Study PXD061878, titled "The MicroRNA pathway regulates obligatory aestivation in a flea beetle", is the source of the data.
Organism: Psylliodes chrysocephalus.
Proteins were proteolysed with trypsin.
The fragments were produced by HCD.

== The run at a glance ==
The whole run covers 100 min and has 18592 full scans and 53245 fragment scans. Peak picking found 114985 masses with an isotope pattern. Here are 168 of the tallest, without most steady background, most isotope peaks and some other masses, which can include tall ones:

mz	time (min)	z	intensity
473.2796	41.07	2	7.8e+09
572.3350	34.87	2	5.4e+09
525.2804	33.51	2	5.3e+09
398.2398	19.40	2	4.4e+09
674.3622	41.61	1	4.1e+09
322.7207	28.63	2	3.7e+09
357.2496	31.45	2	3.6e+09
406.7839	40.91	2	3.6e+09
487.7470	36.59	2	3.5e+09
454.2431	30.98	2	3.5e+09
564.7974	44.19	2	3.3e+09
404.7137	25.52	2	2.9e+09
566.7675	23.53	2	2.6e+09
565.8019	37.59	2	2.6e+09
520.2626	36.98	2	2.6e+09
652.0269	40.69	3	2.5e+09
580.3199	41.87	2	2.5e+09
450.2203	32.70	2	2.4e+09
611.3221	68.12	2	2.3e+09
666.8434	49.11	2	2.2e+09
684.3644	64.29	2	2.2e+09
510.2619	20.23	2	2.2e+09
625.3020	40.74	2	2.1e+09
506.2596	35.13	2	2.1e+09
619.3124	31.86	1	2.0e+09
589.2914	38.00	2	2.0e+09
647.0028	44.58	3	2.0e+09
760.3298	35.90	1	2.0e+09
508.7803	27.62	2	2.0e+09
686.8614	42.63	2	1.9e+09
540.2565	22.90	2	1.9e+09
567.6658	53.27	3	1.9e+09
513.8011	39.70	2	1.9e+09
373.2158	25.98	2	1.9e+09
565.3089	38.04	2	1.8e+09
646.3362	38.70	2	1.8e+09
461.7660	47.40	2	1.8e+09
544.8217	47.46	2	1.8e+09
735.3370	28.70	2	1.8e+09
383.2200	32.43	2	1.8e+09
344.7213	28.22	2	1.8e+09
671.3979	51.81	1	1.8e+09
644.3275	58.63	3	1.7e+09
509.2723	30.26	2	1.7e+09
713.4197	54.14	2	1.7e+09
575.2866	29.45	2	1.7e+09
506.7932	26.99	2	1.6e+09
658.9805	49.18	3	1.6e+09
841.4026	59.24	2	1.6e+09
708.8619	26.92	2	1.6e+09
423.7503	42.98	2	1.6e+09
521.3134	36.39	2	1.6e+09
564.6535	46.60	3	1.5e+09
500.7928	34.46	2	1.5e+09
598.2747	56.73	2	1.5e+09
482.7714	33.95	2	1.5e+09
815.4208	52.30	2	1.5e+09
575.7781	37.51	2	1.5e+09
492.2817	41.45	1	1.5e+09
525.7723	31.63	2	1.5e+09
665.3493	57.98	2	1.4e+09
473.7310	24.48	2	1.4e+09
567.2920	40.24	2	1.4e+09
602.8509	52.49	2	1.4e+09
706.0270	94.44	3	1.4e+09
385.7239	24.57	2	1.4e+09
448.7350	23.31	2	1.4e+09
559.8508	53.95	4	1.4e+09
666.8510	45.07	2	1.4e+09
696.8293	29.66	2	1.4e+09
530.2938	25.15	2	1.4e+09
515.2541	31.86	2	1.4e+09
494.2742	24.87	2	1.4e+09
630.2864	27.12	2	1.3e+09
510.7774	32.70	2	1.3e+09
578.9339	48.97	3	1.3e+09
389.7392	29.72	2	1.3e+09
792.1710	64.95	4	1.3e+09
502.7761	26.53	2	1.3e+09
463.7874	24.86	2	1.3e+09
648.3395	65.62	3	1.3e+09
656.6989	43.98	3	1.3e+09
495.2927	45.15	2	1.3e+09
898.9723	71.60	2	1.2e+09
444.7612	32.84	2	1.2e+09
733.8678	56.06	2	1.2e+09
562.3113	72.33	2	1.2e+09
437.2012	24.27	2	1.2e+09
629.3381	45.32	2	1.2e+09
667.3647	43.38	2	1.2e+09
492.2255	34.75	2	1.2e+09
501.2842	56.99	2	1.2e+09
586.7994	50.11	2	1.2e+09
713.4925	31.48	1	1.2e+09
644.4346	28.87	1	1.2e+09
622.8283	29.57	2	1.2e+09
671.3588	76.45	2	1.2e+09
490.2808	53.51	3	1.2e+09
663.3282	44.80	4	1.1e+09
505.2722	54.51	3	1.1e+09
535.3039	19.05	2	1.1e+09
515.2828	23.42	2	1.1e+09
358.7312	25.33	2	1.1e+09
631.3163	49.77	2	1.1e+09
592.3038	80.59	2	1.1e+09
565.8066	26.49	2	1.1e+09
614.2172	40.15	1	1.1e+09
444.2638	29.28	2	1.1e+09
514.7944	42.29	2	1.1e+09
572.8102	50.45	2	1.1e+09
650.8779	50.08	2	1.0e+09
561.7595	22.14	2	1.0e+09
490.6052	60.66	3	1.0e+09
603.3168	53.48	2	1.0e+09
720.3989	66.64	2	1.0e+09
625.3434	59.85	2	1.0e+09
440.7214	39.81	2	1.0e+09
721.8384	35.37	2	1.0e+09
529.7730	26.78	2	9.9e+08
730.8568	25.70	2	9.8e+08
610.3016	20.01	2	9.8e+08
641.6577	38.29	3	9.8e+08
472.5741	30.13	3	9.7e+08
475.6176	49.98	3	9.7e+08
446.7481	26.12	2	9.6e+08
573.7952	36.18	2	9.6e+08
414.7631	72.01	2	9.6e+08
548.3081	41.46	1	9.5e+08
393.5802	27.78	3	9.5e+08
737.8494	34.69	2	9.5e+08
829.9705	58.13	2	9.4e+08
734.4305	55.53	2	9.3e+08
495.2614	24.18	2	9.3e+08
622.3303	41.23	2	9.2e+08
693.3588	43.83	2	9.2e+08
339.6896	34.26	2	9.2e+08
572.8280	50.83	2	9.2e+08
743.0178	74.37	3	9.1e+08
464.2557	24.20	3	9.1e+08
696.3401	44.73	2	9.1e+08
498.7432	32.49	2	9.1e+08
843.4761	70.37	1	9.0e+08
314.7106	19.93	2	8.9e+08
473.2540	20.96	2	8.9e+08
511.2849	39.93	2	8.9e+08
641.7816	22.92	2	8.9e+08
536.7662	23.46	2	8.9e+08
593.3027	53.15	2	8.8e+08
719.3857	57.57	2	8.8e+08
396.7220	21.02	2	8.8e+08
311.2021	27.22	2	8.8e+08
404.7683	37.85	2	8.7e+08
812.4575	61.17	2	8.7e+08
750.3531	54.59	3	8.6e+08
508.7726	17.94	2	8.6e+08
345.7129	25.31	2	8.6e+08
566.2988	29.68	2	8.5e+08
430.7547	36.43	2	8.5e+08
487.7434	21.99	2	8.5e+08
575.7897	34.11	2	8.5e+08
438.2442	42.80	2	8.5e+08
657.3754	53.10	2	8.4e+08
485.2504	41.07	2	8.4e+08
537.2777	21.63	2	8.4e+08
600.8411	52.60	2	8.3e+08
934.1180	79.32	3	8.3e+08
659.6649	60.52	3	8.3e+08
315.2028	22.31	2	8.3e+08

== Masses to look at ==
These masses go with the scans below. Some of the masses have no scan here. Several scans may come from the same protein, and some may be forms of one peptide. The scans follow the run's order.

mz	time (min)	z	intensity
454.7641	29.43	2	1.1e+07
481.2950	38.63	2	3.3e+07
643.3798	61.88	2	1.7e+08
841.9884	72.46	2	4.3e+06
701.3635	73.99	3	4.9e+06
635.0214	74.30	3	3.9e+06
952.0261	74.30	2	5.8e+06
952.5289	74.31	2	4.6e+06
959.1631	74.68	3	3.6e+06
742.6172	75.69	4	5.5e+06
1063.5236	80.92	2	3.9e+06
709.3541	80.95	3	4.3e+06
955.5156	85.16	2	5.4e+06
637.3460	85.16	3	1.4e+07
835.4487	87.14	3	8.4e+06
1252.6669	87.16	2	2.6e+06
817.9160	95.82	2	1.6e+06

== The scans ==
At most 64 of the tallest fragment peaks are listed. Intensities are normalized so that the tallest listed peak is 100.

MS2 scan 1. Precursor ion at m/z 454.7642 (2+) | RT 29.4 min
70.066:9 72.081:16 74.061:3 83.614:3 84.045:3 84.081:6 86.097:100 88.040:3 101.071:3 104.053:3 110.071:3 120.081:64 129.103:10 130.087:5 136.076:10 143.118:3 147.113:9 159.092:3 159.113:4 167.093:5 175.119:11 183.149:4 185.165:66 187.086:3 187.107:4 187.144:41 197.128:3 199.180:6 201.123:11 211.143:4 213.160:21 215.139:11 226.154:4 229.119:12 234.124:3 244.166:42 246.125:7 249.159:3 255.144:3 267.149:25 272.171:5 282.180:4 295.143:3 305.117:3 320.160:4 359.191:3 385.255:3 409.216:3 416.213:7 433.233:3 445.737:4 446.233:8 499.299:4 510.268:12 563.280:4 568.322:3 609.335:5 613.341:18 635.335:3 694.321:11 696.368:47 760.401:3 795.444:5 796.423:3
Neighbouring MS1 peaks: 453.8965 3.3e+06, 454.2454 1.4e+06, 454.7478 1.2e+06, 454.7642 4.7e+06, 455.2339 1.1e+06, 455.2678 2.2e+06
Match: IVSVTFSR
Confidence: very strong
Other candidates: none
From: Dihydropyrimidine dehydrogenase [NADP(+)] (PSYICH_LOCUS12909, A0A9P0D0K9)
Fragment ions: 72.081: imm(V), 74.061: imm(T), 86.097: imm(L/I), 120.081: imm(F), 159.113: VS-CO internal, 175.119: y1, 185.165: a2, 187.107: VS internal, 201.123: VT internal, 213.160: b2, 282.180: b3-H2O, 409.216: y3, 510.268: y4, 609.335: y5, 696.368: y6, 795.444: y7

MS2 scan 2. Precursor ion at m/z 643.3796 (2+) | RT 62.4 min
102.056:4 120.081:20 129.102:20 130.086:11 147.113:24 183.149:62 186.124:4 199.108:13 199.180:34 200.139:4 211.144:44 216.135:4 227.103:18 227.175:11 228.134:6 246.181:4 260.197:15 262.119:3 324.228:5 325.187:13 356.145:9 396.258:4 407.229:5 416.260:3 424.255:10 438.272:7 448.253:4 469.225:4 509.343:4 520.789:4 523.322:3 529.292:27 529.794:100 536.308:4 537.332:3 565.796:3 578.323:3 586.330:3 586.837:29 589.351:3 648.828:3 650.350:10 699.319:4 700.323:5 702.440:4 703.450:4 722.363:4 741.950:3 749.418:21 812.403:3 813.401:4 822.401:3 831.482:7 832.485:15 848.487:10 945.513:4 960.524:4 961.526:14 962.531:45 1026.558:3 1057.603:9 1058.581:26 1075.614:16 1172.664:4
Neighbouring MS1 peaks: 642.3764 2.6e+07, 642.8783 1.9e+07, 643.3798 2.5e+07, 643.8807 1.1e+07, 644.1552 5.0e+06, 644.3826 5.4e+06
Match: LPINVVNFEIK
Confidence: very strong
Other candidates: none
From: Dihydropyrimidine dehydrogenase [NADP(+)] (PSYICH_LOCUS12909, A0A9P0D0K9)
Fragment ions: 102.056: imm(E), 120.081: imm(F), 129.102: y1-H2O, 130.086: y1-NH3, 147.113: y1, 183.149: a2, 200.139: IN-CO internal, 211.144: b2, 228.134: IN internal, 260.197: y2, 262.119: NF internal, 324.228: b3, 325.187: PIN internal, 424.255: PINV internal, 438.272: b4, 523.322: PINVV internal, 529.794: y9-NH3(2+), 536.308: y4, 578.323: y10-NH3(2+), 586.837: y10(2+), 650.350: y5, 749.418: y6, 848.487: y7, 962.531: y8, 1026.558: b9, 1057.603: y9-H2O, 1058.581: y9-NH3, 1075.614: y9, 1172.664: y10

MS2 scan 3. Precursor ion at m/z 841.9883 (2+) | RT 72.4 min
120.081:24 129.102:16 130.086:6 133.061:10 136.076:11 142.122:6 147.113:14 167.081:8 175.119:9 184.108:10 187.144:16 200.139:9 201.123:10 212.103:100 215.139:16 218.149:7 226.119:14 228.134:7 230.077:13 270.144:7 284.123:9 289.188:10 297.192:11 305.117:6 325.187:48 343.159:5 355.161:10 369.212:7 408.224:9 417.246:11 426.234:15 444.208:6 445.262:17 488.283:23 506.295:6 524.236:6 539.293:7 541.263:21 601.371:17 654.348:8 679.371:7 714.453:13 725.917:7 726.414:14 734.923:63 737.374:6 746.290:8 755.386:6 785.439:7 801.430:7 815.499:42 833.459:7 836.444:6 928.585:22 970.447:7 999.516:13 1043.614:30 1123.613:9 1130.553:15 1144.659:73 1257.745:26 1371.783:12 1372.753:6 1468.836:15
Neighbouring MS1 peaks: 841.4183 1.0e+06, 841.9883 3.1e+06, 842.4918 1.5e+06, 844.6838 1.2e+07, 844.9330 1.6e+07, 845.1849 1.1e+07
Match: LTPNITDITLLAQAAK
Confidence: very strong
Other candidates: none
From: Dihydropyrimidine dehydrogenase [NADP(+)] (PSYICH_LOCUS12909, A0A9P0D0K9)
Fragment ions: 129.102: y1-H2O, 130.086: y1-NH3, 147.113: y1, 184.108: PN-CO internal, 187.144: a2, 200.139: y2-H2O, 201.123: y2-NH3, 212.103: PN internal, 215.139: b2, 218.149: y2, 228.134: NI internal, 289.188: y3, 325.187: PNI internal, 408.224: b4-H2O, 417.246: y4, 426.234: b4, 444.208: NITD internal, 488.283: y5, 541.263: PNITD internal, 601.371: y6, 654.348: PNITDI internal, 714.453: y7, 725.917: y14-H2O(2+), 726.414: y14-NH3(2+), 734.923: y14(2+), 737.374: b7-H2O, 755.386: b7, 785.439: y15(2+), 815.499: y8, 928.585: y9, 1043.614: y10, 1144.659: y11, 1257.745: y12, 1371.783: y13, 1468.836: y14

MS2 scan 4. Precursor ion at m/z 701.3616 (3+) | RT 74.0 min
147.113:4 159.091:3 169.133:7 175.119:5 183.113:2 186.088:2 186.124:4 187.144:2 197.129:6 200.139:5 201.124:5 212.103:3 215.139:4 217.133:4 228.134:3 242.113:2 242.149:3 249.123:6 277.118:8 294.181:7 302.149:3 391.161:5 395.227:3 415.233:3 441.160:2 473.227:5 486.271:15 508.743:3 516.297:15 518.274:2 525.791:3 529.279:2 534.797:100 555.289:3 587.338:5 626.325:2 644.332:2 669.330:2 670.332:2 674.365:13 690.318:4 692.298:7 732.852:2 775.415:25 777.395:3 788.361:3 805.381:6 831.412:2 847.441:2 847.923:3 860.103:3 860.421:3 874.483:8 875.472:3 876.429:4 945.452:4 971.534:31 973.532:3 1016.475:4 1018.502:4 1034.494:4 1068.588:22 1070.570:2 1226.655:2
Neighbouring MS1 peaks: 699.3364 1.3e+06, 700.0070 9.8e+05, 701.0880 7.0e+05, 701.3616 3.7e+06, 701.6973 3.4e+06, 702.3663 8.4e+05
Match: FENPFGLASAPPVTSAPMIR
Confidence: very strong
Other candidates: none
From: Dihydropyrimidine dehydrogenase [NADP(+)] (PSYICH_LOCUS12909, A0A9P0D0K9)
Fragment ions: 169.133: PV-CO internal, 175.119: y1, 183.113: VT-H2O internal, 197.129: PV internal, 201.124: VT internal, 212.103: NP internal, 242.149: GLA internal, 249.123: a2, 277.118: b2, 294.181: PPV internal, 302.149: PFG internal, 391.161: b3, 395.227: PPVT internal, 415.233: PFGL internal, 486.271: y9(2+), 516.297: y4, 525.791: y10-H2O(2+), 534.797: y10(2+), 587.338: y5, 674.365: y6, 692.298: b6, 775.415: y7, 777.395: a7, 788.361: b7-NH3, 805.381: b7, 874.483: y8, 876.429: b8, 945.452: b9-H2O, 971.534: y9, 1016.475: b10-H2O, 1034.494: b10, 1068.588: y10, 1226.655: y12

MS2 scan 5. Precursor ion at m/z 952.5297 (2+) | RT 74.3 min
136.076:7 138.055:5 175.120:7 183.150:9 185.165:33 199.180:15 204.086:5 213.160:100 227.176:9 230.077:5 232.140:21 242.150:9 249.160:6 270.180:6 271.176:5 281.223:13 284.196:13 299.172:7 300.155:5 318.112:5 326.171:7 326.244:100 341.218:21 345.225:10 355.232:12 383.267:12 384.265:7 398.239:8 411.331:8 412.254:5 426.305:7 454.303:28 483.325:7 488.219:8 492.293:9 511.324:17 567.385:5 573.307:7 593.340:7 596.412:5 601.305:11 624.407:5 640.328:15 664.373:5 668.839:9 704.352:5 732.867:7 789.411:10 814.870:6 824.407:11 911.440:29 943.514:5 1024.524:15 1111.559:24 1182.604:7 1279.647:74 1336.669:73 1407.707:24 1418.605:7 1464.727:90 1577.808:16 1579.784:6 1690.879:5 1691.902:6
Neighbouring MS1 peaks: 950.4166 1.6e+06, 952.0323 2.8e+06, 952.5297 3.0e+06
Match: IVLIGAGPASLSC[Carbamidomethyl]ATFLGR selected as M+1
Confidence: very strong
Other candidates: none
From: Dihydropyrimidine dehydrogenase [NADP(+)] (PSYICH_LOCUS12909, A0A9P0D0K9)
Fragment ions: 175.120: y1, 185.165: a2, 199.180: LI-CO internal, 213.160: b2, 227.176: LI internal, 232.140: y2, 242.150: IGA internal, 284.196: LIG internal, 299.172: IGAG internal, 326.244: b3, 345.225: y3, 355.232: LIGA internal, 383.267: VLIG internal, 492.293: y4, 567.385: b6, 593.340: y5, 596.412: a7, 624.407: b7, 640.328: y12(2+), 664.373: y6, 668.839: y13(2+), 704.352: y14(2+), 732.867: y15(2+), 789.411: y16(2+), 824.407: y7, 911.440: y8, 943.514: prec-NH3(2+), 1024.524: y9, 1111.559: y10, 1182.604: y11, 1279.647: y12, 1336.669: y13, 1407.707: y14, 1464.727: y15, 1577.808: y16, 1690.879: y17

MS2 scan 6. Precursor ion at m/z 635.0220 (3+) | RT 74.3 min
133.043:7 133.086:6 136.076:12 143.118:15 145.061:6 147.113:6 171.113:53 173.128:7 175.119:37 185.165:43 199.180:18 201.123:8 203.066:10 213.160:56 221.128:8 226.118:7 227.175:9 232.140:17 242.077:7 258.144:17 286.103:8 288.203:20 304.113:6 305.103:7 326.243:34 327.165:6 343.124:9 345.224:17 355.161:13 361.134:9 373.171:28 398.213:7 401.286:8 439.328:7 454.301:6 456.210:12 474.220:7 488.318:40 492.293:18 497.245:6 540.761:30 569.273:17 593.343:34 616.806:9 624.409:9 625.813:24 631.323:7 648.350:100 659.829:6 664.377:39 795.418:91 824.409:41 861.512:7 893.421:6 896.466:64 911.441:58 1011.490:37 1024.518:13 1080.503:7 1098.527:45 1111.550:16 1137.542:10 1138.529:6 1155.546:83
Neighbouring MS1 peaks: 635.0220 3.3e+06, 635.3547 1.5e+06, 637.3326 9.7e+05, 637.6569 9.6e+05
Match: IVLIGAGPASLSC[Carbamidomethyl]ATFLGR
Confidence: very strong
Other candidates: none
From: Dihydropyrimidine dehydrogenase [NADP(+)] (PSYICH_LOCUS12909, A0A9P0D0K9)
Fragment ions: 133.043: imm(C(cam)), 175.119: y1, 185.165: a2, 213.160: b2, 226.118: AGP internal, 232.140: y2, 326.243: b3, 345.224: y3, 439.328: b4, 492.293: y4, 593.343: y5, 624.409: b7, 631.323: y12-H2O(2+), 659.829: y13-H2O(2+), 664.377: y6, 824.409: y7, 861.512: b10-H2O, 893.421: y8-H2O, 911.441: y8, 1024.518: y9, 1111.550: y10

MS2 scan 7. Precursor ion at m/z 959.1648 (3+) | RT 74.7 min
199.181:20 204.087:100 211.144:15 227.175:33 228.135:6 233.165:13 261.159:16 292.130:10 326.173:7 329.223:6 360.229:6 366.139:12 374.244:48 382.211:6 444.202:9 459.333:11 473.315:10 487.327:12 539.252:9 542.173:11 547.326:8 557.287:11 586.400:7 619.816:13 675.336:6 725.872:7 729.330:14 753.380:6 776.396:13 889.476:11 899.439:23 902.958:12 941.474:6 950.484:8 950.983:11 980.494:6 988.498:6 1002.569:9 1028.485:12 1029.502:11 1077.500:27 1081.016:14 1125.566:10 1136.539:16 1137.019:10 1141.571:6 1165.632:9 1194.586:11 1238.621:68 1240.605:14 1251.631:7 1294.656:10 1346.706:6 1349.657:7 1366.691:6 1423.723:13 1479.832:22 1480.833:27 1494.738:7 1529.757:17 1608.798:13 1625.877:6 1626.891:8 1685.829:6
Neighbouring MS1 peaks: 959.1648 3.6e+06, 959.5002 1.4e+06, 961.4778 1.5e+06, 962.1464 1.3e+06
Match: LLFIVQGETSTGVYQPLEGLGDIC[Carbamidomethyl]HK selected as M+1
Confidence: very strong
Other candidates: none
From: Alanine--glyoxylate aminotransferase (PSYICH_LOCUS15400, A0A9P0DAQ4)
Fragment ions: 199.181: a2, 227.175: b2, 228.135: GLG internal, 360.229: FIV internal, 374.244: b3, 444.202: y3, 459.333: a4, 473.315: LFIV internal, 487.327: b4, 557.287: y4, 586.400: b5, 619.816: y11(2+), 675.336: y12-NH3(2+), 729.330: y6, 899.439: y8, 1028.485: y9, 1081.016: y20(2+), 1136.539: y21-NH3(2+), 1141.571: y10, 1194.586: y22(2+), 1238.621: y11, 1349.657: y12-NH3, 1366.691: y12, 1529.757: y13, 1685.829: y15

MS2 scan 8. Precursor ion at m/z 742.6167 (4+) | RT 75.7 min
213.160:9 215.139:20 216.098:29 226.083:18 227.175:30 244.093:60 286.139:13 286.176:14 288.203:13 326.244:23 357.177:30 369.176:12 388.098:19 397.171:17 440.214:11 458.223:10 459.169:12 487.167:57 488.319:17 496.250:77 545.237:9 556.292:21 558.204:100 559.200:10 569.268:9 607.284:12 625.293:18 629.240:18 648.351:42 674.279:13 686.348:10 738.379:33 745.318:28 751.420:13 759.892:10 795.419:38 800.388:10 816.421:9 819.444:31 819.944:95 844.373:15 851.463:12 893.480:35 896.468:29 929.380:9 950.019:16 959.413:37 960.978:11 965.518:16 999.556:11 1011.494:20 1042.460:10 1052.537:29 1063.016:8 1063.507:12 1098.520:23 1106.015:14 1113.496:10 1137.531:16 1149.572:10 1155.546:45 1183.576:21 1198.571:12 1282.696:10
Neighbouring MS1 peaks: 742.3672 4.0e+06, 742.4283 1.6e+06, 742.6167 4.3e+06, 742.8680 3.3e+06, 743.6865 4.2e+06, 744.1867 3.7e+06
Match: NELTLAISASAHSGMEAVMSNLLEPHDK selected as M+2
Confidence: strong
Other candidates: none
From: Alanine--glyoxylate aminotransferase (PSYICH_LOCUS15400, A0A9P0DAQ4)
Fragment ions: 216.098: a2, 226.083: b2-H2O, 244.093: b2, 286.176: TLA internal, 357.177: b3, 440.214: b4-H2O, 458.223: b4, 496.250: y4, 607.284: y5-H2O, 625.293: y5, 738.379: y6, 851.463: y7, 896.468: b9-NH3, 1052.537: y9, 1106.015: y21(2+), 1183.576: y10

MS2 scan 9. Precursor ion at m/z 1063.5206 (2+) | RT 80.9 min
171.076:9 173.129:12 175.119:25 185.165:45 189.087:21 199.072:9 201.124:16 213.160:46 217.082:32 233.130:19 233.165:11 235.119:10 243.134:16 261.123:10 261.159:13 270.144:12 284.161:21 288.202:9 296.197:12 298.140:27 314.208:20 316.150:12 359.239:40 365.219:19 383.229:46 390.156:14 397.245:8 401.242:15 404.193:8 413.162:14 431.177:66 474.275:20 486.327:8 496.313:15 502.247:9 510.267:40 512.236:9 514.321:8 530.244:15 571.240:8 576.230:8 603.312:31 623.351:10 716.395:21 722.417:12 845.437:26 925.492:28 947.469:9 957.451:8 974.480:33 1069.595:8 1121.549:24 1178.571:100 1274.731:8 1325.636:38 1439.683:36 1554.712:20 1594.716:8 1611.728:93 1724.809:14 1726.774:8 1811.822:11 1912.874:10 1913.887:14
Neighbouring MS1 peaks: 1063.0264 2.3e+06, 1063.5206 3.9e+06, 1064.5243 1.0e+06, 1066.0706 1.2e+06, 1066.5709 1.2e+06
Match: IVTSLGDNFGFEEIEDALR selected as M+1
Confidence: strong
Other candidates: none
From: Alanine--glyoxylate aminotransferase (PSYICH_LOCUS15400, A0A9P0DAQ4)
Fragment ions: 171.076: TS-H2O internal, 173.129: VT-CO internal, 175.119: y1, 185.165: a2, 189.087: TS internal, 201.124: VT internal, 213.160: b2, 243.134: EI internal, 288.202: y2, 296.197: b3-H2O, 314.208: b3, 359.239: y3, 383.229: b4-H2O, 401.242: b4, 486.327: a5, 496.313: b5-H2O, 514.321: b5, 603.312: y5, 716.395: y6, 845.437: y7, 957.451: y8-NH3, 974.480: y8, 1121.549: y9, 1178.571: y10, 1325.636: y11, 1439.683: y12, 1554.712: y13, 1594.716: y14-NH3, 1611.728: y14, 1724.809: y15, 1912.874: y17, 1913.887: y17 M+1

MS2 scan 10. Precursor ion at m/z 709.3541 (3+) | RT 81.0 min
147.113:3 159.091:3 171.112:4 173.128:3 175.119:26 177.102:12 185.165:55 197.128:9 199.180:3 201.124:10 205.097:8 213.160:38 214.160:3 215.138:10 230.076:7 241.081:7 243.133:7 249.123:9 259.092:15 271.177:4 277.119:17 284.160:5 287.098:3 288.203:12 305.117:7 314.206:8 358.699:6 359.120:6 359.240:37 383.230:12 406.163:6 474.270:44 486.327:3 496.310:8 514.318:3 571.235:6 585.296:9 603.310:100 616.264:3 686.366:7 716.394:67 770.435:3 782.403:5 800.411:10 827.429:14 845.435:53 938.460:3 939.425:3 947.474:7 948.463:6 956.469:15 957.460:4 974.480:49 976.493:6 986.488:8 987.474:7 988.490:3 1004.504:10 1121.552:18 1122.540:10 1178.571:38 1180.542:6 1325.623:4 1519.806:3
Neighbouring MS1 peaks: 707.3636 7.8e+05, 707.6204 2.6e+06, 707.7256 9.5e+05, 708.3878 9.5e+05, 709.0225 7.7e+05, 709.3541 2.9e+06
Match: IVTSLGDNFGFEEIEDALR selected as M+1
Confidence: very strong
Other candidates: none
From: Alanine--glyoxylate aminotransferase (PSYICH_LOCUS15400, A0A9P0DAQ4)
Fragment ions: 171.112: LG internal, 173.128: VT-CO internal, 175.119: y1, 177.102: FG-CO internal, 185.165: a2, 201.124: VT internal, 205.097: FG internal, 213.160: b2, 215.138: EI-CO internal, 230.076: DN internal, 241.081: EE-H2O internal, 243.133: EI internal, 249.123: FE-CO internal, 259.092: EE internal, 271.177: y2-NH3, 277.119: FE internal, 287.098: GDN internal, 288.203: y2, 314.206: b3, 358.699: y6(2+), 359.240: y3, 383.230: b4-H2O, 406.163: FEE internal, 474.270: y4, 486.327: a5, 496.310: b5-H2O, 514.318: b5, 585.296: y5-H2O, 603.310: y5, 686.366: b7, 716.394: y6, 782.403: b8-H2O, 800.411: b8, 827.429: y7-H2O, 845.435: y7, 947.474: b9, 956.469: y8-H2O, 957.460: y8-NH3, 974.480: y8, 986.488: b10-H2O, 987.474: b10-NH3, 1004.504: b10, 1121.552: y9, 1178.571: y10, 1325.623: y11

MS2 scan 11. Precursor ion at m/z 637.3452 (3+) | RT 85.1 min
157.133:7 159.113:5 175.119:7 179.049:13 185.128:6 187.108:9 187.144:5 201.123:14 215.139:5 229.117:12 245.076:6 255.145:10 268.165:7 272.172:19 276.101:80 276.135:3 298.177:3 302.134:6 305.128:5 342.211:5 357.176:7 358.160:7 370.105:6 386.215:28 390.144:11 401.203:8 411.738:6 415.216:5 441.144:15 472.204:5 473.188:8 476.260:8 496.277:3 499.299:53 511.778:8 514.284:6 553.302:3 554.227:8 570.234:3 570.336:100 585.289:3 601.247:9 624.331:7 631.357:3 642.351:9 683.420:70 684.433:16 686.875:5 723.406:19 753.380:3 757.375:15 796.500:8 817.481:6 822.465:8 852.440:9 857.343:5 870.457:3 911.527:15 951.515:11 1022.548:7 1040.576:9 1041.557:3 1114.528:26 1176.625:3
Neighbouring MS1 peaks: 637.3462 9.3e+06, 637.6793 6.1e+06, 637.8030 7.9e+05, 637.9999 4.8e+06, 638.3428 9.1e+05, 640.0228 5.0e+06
Match: VSVDLQDIEDILALNPR
Confidence: very strong
Other candidates: none
From: Dihydropyrimidine dehydrogenase [NADP(+)] (PSYICH_LOCUS12909, A0A9P0D0K9)
Fragment ions: 157.133: LA-CO internal, 159.113: a2, 175.119: y1, 185.128: LA internal, 187.108: b2, 201.123: DL-CO internal, 229.117: DL internal, 245.076: ED internal, 255.145: y2-NH3, 268.165: b3-H2O, 272.172: y2, 302.134: SVD internal, 342.211: y6(2+), 357.176: DLQ internal, 358.160: DIE internal, 386.215: y3, 401.203: b4, 415.216: SVDL internal, 472.204: DLQD internal, 473.188: DIED internal, 496.277: b5-H2O, 499.299: y4, 514.284: b5, 570.336: y5, 624.331: b6-H2O, 642.351: b6, 683.420: y6, 757.375: b7, 796.500: y7, 852.440: b8-H2O, 870.457: b8, 911.527: y8, 1040.576: y9, 1114.528: b10

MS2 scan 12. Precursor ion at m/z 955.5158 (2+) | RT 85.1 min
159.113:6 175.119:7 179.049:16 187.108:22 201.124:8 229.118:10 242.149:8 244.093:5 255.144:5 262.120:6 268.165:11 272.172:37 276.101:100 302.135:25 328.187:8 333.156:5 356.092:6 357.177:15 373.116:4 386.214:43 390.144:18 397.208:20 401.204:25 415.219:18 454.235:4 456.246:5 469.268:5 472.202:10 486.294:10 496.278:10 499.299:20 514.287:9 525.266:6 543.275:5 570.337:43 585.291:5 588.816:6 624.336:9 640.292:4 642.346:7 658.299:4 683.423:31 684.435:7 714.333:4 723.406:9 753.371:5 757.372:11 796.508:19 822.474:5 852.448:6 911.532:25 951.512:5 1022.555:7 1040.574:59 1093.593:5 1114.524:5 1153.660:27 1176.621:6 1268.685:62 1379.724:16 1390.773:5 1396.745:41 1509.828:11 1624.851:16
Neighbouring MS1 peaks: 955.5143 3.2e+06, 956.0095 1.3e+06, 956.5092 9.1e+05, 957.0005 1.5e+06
Same neutral mass as scan 11, at another charge and at about the same time. Recurring here: scan 11's y2, y3, y4, y5, y6, y7, y8 and y9.
Match: VSVDLQDIEDILALNPR
Confidence: very strong
Other candidates: none
From: Dihydropyrimidine dehydrogenase [NADP(+)] (PSYICH_LOCUS12909, A0A9P0D0K9)
Fragment ions: 159.113: a2, 175.119: y1, 187.108: b2, 201.124: DL-CO internal, 229.118: DL internal, 242.149: LQ internal, 244.093: QD internal, 255.144: y2-NH3, 268.165: b3-H2O, 272.172: y2, 302.135: SVD internal, 328.187: VDL internal, 357.177: DLQ internal, 386.214: y3, 401.204: b4, 415.219: SVDL internal, 456.246: VDLQ internal, 472.202: DLQD internal, 486.294: a5, 496.278: b5-H2O, 499.299: y4, 514.287: b5, 570.337: y5, 624.336: b6-H2O, 642.346: b6, 683.423: y6, 757.372: b7, 796.508: y7, 852.448: b8-H2O, 911.532: y8, 1022.555: y9-H2O, 1040.574: y9, 1114.524: b10, 1153.660: y10, 1268.685: y11, 1379.724: y12-NH3, 1396.745: y12, 1509.828: y13, 1624.851: y14

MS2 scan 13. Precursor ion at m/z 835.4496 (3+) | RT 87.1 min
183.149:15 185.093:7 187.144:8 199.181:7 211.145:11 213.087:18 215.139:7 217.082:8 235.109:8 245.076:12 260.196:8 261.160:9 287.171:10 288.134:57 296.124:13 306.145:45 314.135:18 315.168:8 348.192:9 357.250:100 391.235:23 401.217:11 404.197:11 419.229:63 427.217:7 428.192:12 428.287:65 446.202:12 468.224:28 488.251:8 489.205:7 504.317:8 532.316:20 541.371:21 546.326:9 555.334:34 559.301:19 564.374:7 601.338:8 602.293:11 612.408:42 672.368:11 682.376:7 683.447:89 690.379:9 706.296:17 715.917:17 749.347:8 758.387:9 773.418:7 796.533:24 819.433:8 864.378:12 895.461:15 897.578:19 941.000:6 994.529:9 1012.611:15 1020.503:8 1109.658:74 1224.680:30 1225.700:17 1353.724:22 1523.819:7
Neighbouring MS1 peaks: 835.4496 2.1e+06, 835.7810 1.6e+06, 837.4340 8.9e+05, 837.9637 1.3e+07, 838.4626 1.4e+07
Match: ASFLISAFGSGLEDPDTIAALAPLK
Confidence: very strong
Other candidates: none
From: Dihydropyrimidine dehydrogenase [NADP(+)] (PSYICH_LOCUS12909, A0A9P0D0K9)
Fragment ions: 183.149: PL-CO internal, 185.093: DP-CO internal, 187.144: TI-CO internal, 211.145: PL internal, 213.087: DP internal, 215.139: TI internal, 217.082: DT internal, 235.109: SF internal, 245.076: ED internal, 260.196: y2, 261.160: FL internal, 288.134: b3-H2O, 296.124: PDT-H2O internal, 306.145: b3, 314.135: PDT internal, 315.168: GSGL internal, 348.192: SFL internal, 357.250: y3, 391.235: a4, 401.217: b4-H2O, 419.229: b4, 427.217: PDTI internal, 428.287: y4, 504.317: a5, 532.316: b5, 541.371: y5, 546.326: y11-H2O(2+), 555.334: y11(2+), 601.338: b6-H2O, 612.408: y6, 672.368: b7-H2O, 683.447: y7, 690.379: b7, 796.533: y8, 819.433: b8-H2O, 897.578: y9, 1012.611: y10, 1020.503: b11-H2O, 1109.658: y11, 1224.680: y12, 1353.724: y13, 1523.819: y15

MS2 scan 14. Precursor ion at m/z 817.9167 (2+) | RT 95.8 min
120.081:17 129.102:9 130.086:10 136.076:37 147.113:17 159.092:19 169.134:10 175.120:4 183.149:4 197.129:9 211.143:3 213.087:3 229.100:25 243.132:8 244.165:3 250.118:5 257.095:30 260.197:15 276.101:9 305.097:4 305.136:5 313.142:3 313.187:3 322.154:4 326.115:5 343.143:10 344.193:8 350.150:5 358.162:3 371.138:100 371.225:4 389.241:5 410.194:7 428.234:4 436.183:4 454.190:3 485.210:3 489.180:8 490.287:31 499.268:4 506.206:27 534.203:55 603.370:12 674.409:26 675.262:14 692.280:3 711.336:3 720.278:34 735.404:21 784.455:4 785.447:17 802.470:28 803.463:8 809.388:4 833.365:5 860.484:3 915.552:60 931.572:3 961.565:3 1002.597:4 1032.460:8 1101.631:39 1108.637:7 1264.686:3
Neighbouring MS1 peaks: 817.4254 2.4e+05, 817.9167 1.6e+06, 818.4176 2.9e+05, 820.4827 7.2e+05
Match: C[Pyro-carbamidomethyl]LNYWLQAITELK
Confidence: moderate
Other candidates: none
From: Dihydropyrimidine dehydrogenase [NADP(+)] (PSYICH_LOCUS12909, A0A9P0D0K9), if the peptide is right
Fragment ions: 129.102: y1-H2O, 130.086: y1-NH3, 136.076: imm(Y), 147.113: y1, 159.092: imm(W), 229.100: a2, 243.132: EL internal, 257.095: b2, 260.197: y2, 313.187: LQA internal, 322.154: YW-CO internal, 343.143: a3, 350.150: YW internal, 371.138: b3, 371.225: y3-H2O, 389.241: y3, 490.287: y4, 499.268: WLQA internal, 506.206: a4, 534.203: b4, 603.370: y5, 674.409: y6, 720.278: b5, 784.455: y7-H2O, 785.447: y7-NH3, 802.470: y7, 833.365: b6, 915.552: y8, 1032.460: b8, 1101.631: y9, 1264.686: y10

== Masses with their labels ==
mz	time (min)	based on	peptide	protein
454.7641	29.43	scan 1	IVSVTFSR	Dihydropyrimidine dehydrogenase [NADP(+)] (A0A9P0D0K9)
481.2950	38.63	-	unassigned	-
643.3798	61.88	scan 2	LPINVVNFEIK	Dihydropyrimidine dehydrogenase [NADP(+)] (A0A9P0D0K9)
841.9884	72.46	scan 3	LTPNITDITLLAQAAK	Dihydropyrimidine dehydrogenase [NADP(+)] (A0A9P0D0K9)
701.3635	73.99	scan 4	FENPFGLASAPPVTSAPMIR	Dihydropyrimidine dehydrogenase [NADP(+)] (A0A9P0D0K9)
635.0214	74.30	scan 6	IVLIGAGPASLSC[Carbamidomethyl]ATFLGR	Dihydropyrimidine dehydrogenase [NADP(+)] (A0A9P0D0K9)
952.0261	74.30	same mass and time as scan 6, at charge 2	IVLIGAGPASLSC[Carbamidomethyl]ATFLGR	Dihydropyrimidine dehydrogenase [NADP(+)] (A0A9P0D0K9)
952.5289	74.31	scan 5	IVLIGAGPASLSC[Carbamidomethyl]ATFLGR selected as M+1	Dihydropyrimidine dehydrogenase [NADP(+)] (A0A9P0D0K9)
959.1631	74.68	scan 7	LLFIVQGETSTGVYQPLEGLGDIC[Carbamidomethyl]HK selected as M+1	Alanine--glyoxylate aminotransferase (A0A9P0DAQ4)
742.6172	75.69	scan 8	NELTLAISASAHSGMEAVMSNLLEPHDK selected as M+2	Alanine--glyoxylate aminotransferase (A0A9P0DAQ4)
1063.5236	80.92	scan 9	IVTSLGDNFGFEEIEDALR selected as M+1	Alanine--glyoxylate aminotransferase (A0A9P0DAQ4)
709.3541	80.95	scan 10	IVTSLGDNFGFEEIEDALR selected as M+1	Alanine--glyoxylate aminotransferase (A0A9P0DAQ4)
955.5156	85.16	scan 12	VSVDLQDIEDILALNPR	Dihydropyrimidine dehydrogenase [NADP(+)] (A0A9P0D0K9)
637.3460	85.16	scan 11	VSVDLQDIEDILALNPR	Dihydropyrimidine dehydrogenase [NADP(+)] (A0A9P0D0K9)
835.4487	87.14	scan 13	ASFLISAFGSGLEDPDTIAALAPLK	Dihydropyrimidine dehydrogenase [NADP(+)] (A0A9P0D0K9)
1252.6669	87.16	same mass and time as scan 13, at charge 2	ASFLISAFGSGLEDPDTIAALAPLK	Dihydropyrimidine dehydrogenase [NADP(+)] (A0A9P0D0K9)
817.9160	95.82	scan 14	C[Pyro-carbamidomethyl]LNYWLQAITELK (uncertain)	Dihydropyrimidine dehydrogenase [NADP(+)] (A0A9P0D0K9), if the peptide is right

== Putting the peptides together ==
- Scans 1, 2, 3, 4, 5, 6, 11, 12 and 13: 7 peptides of Dihydropyrimidine dehydrogenase [NADP(+)] (PSYICH_LOCUS12909, A0A9P0D0K9). These scans cover residues 4-20, 185-203, 231-241, 403-410, 431-455, 539-558 and 707-722 of its 1041 residues. Scan 14 may belong here too.
- Scans 7, 8, 9 and 10: 3 peptides of Alanine--glyoxylate aminotransferase (PSYICH_LOCUS15400, A0A9P0DAQ4). These scans cover residues 67-94, 121-139 and 145-170 of its 388 residues.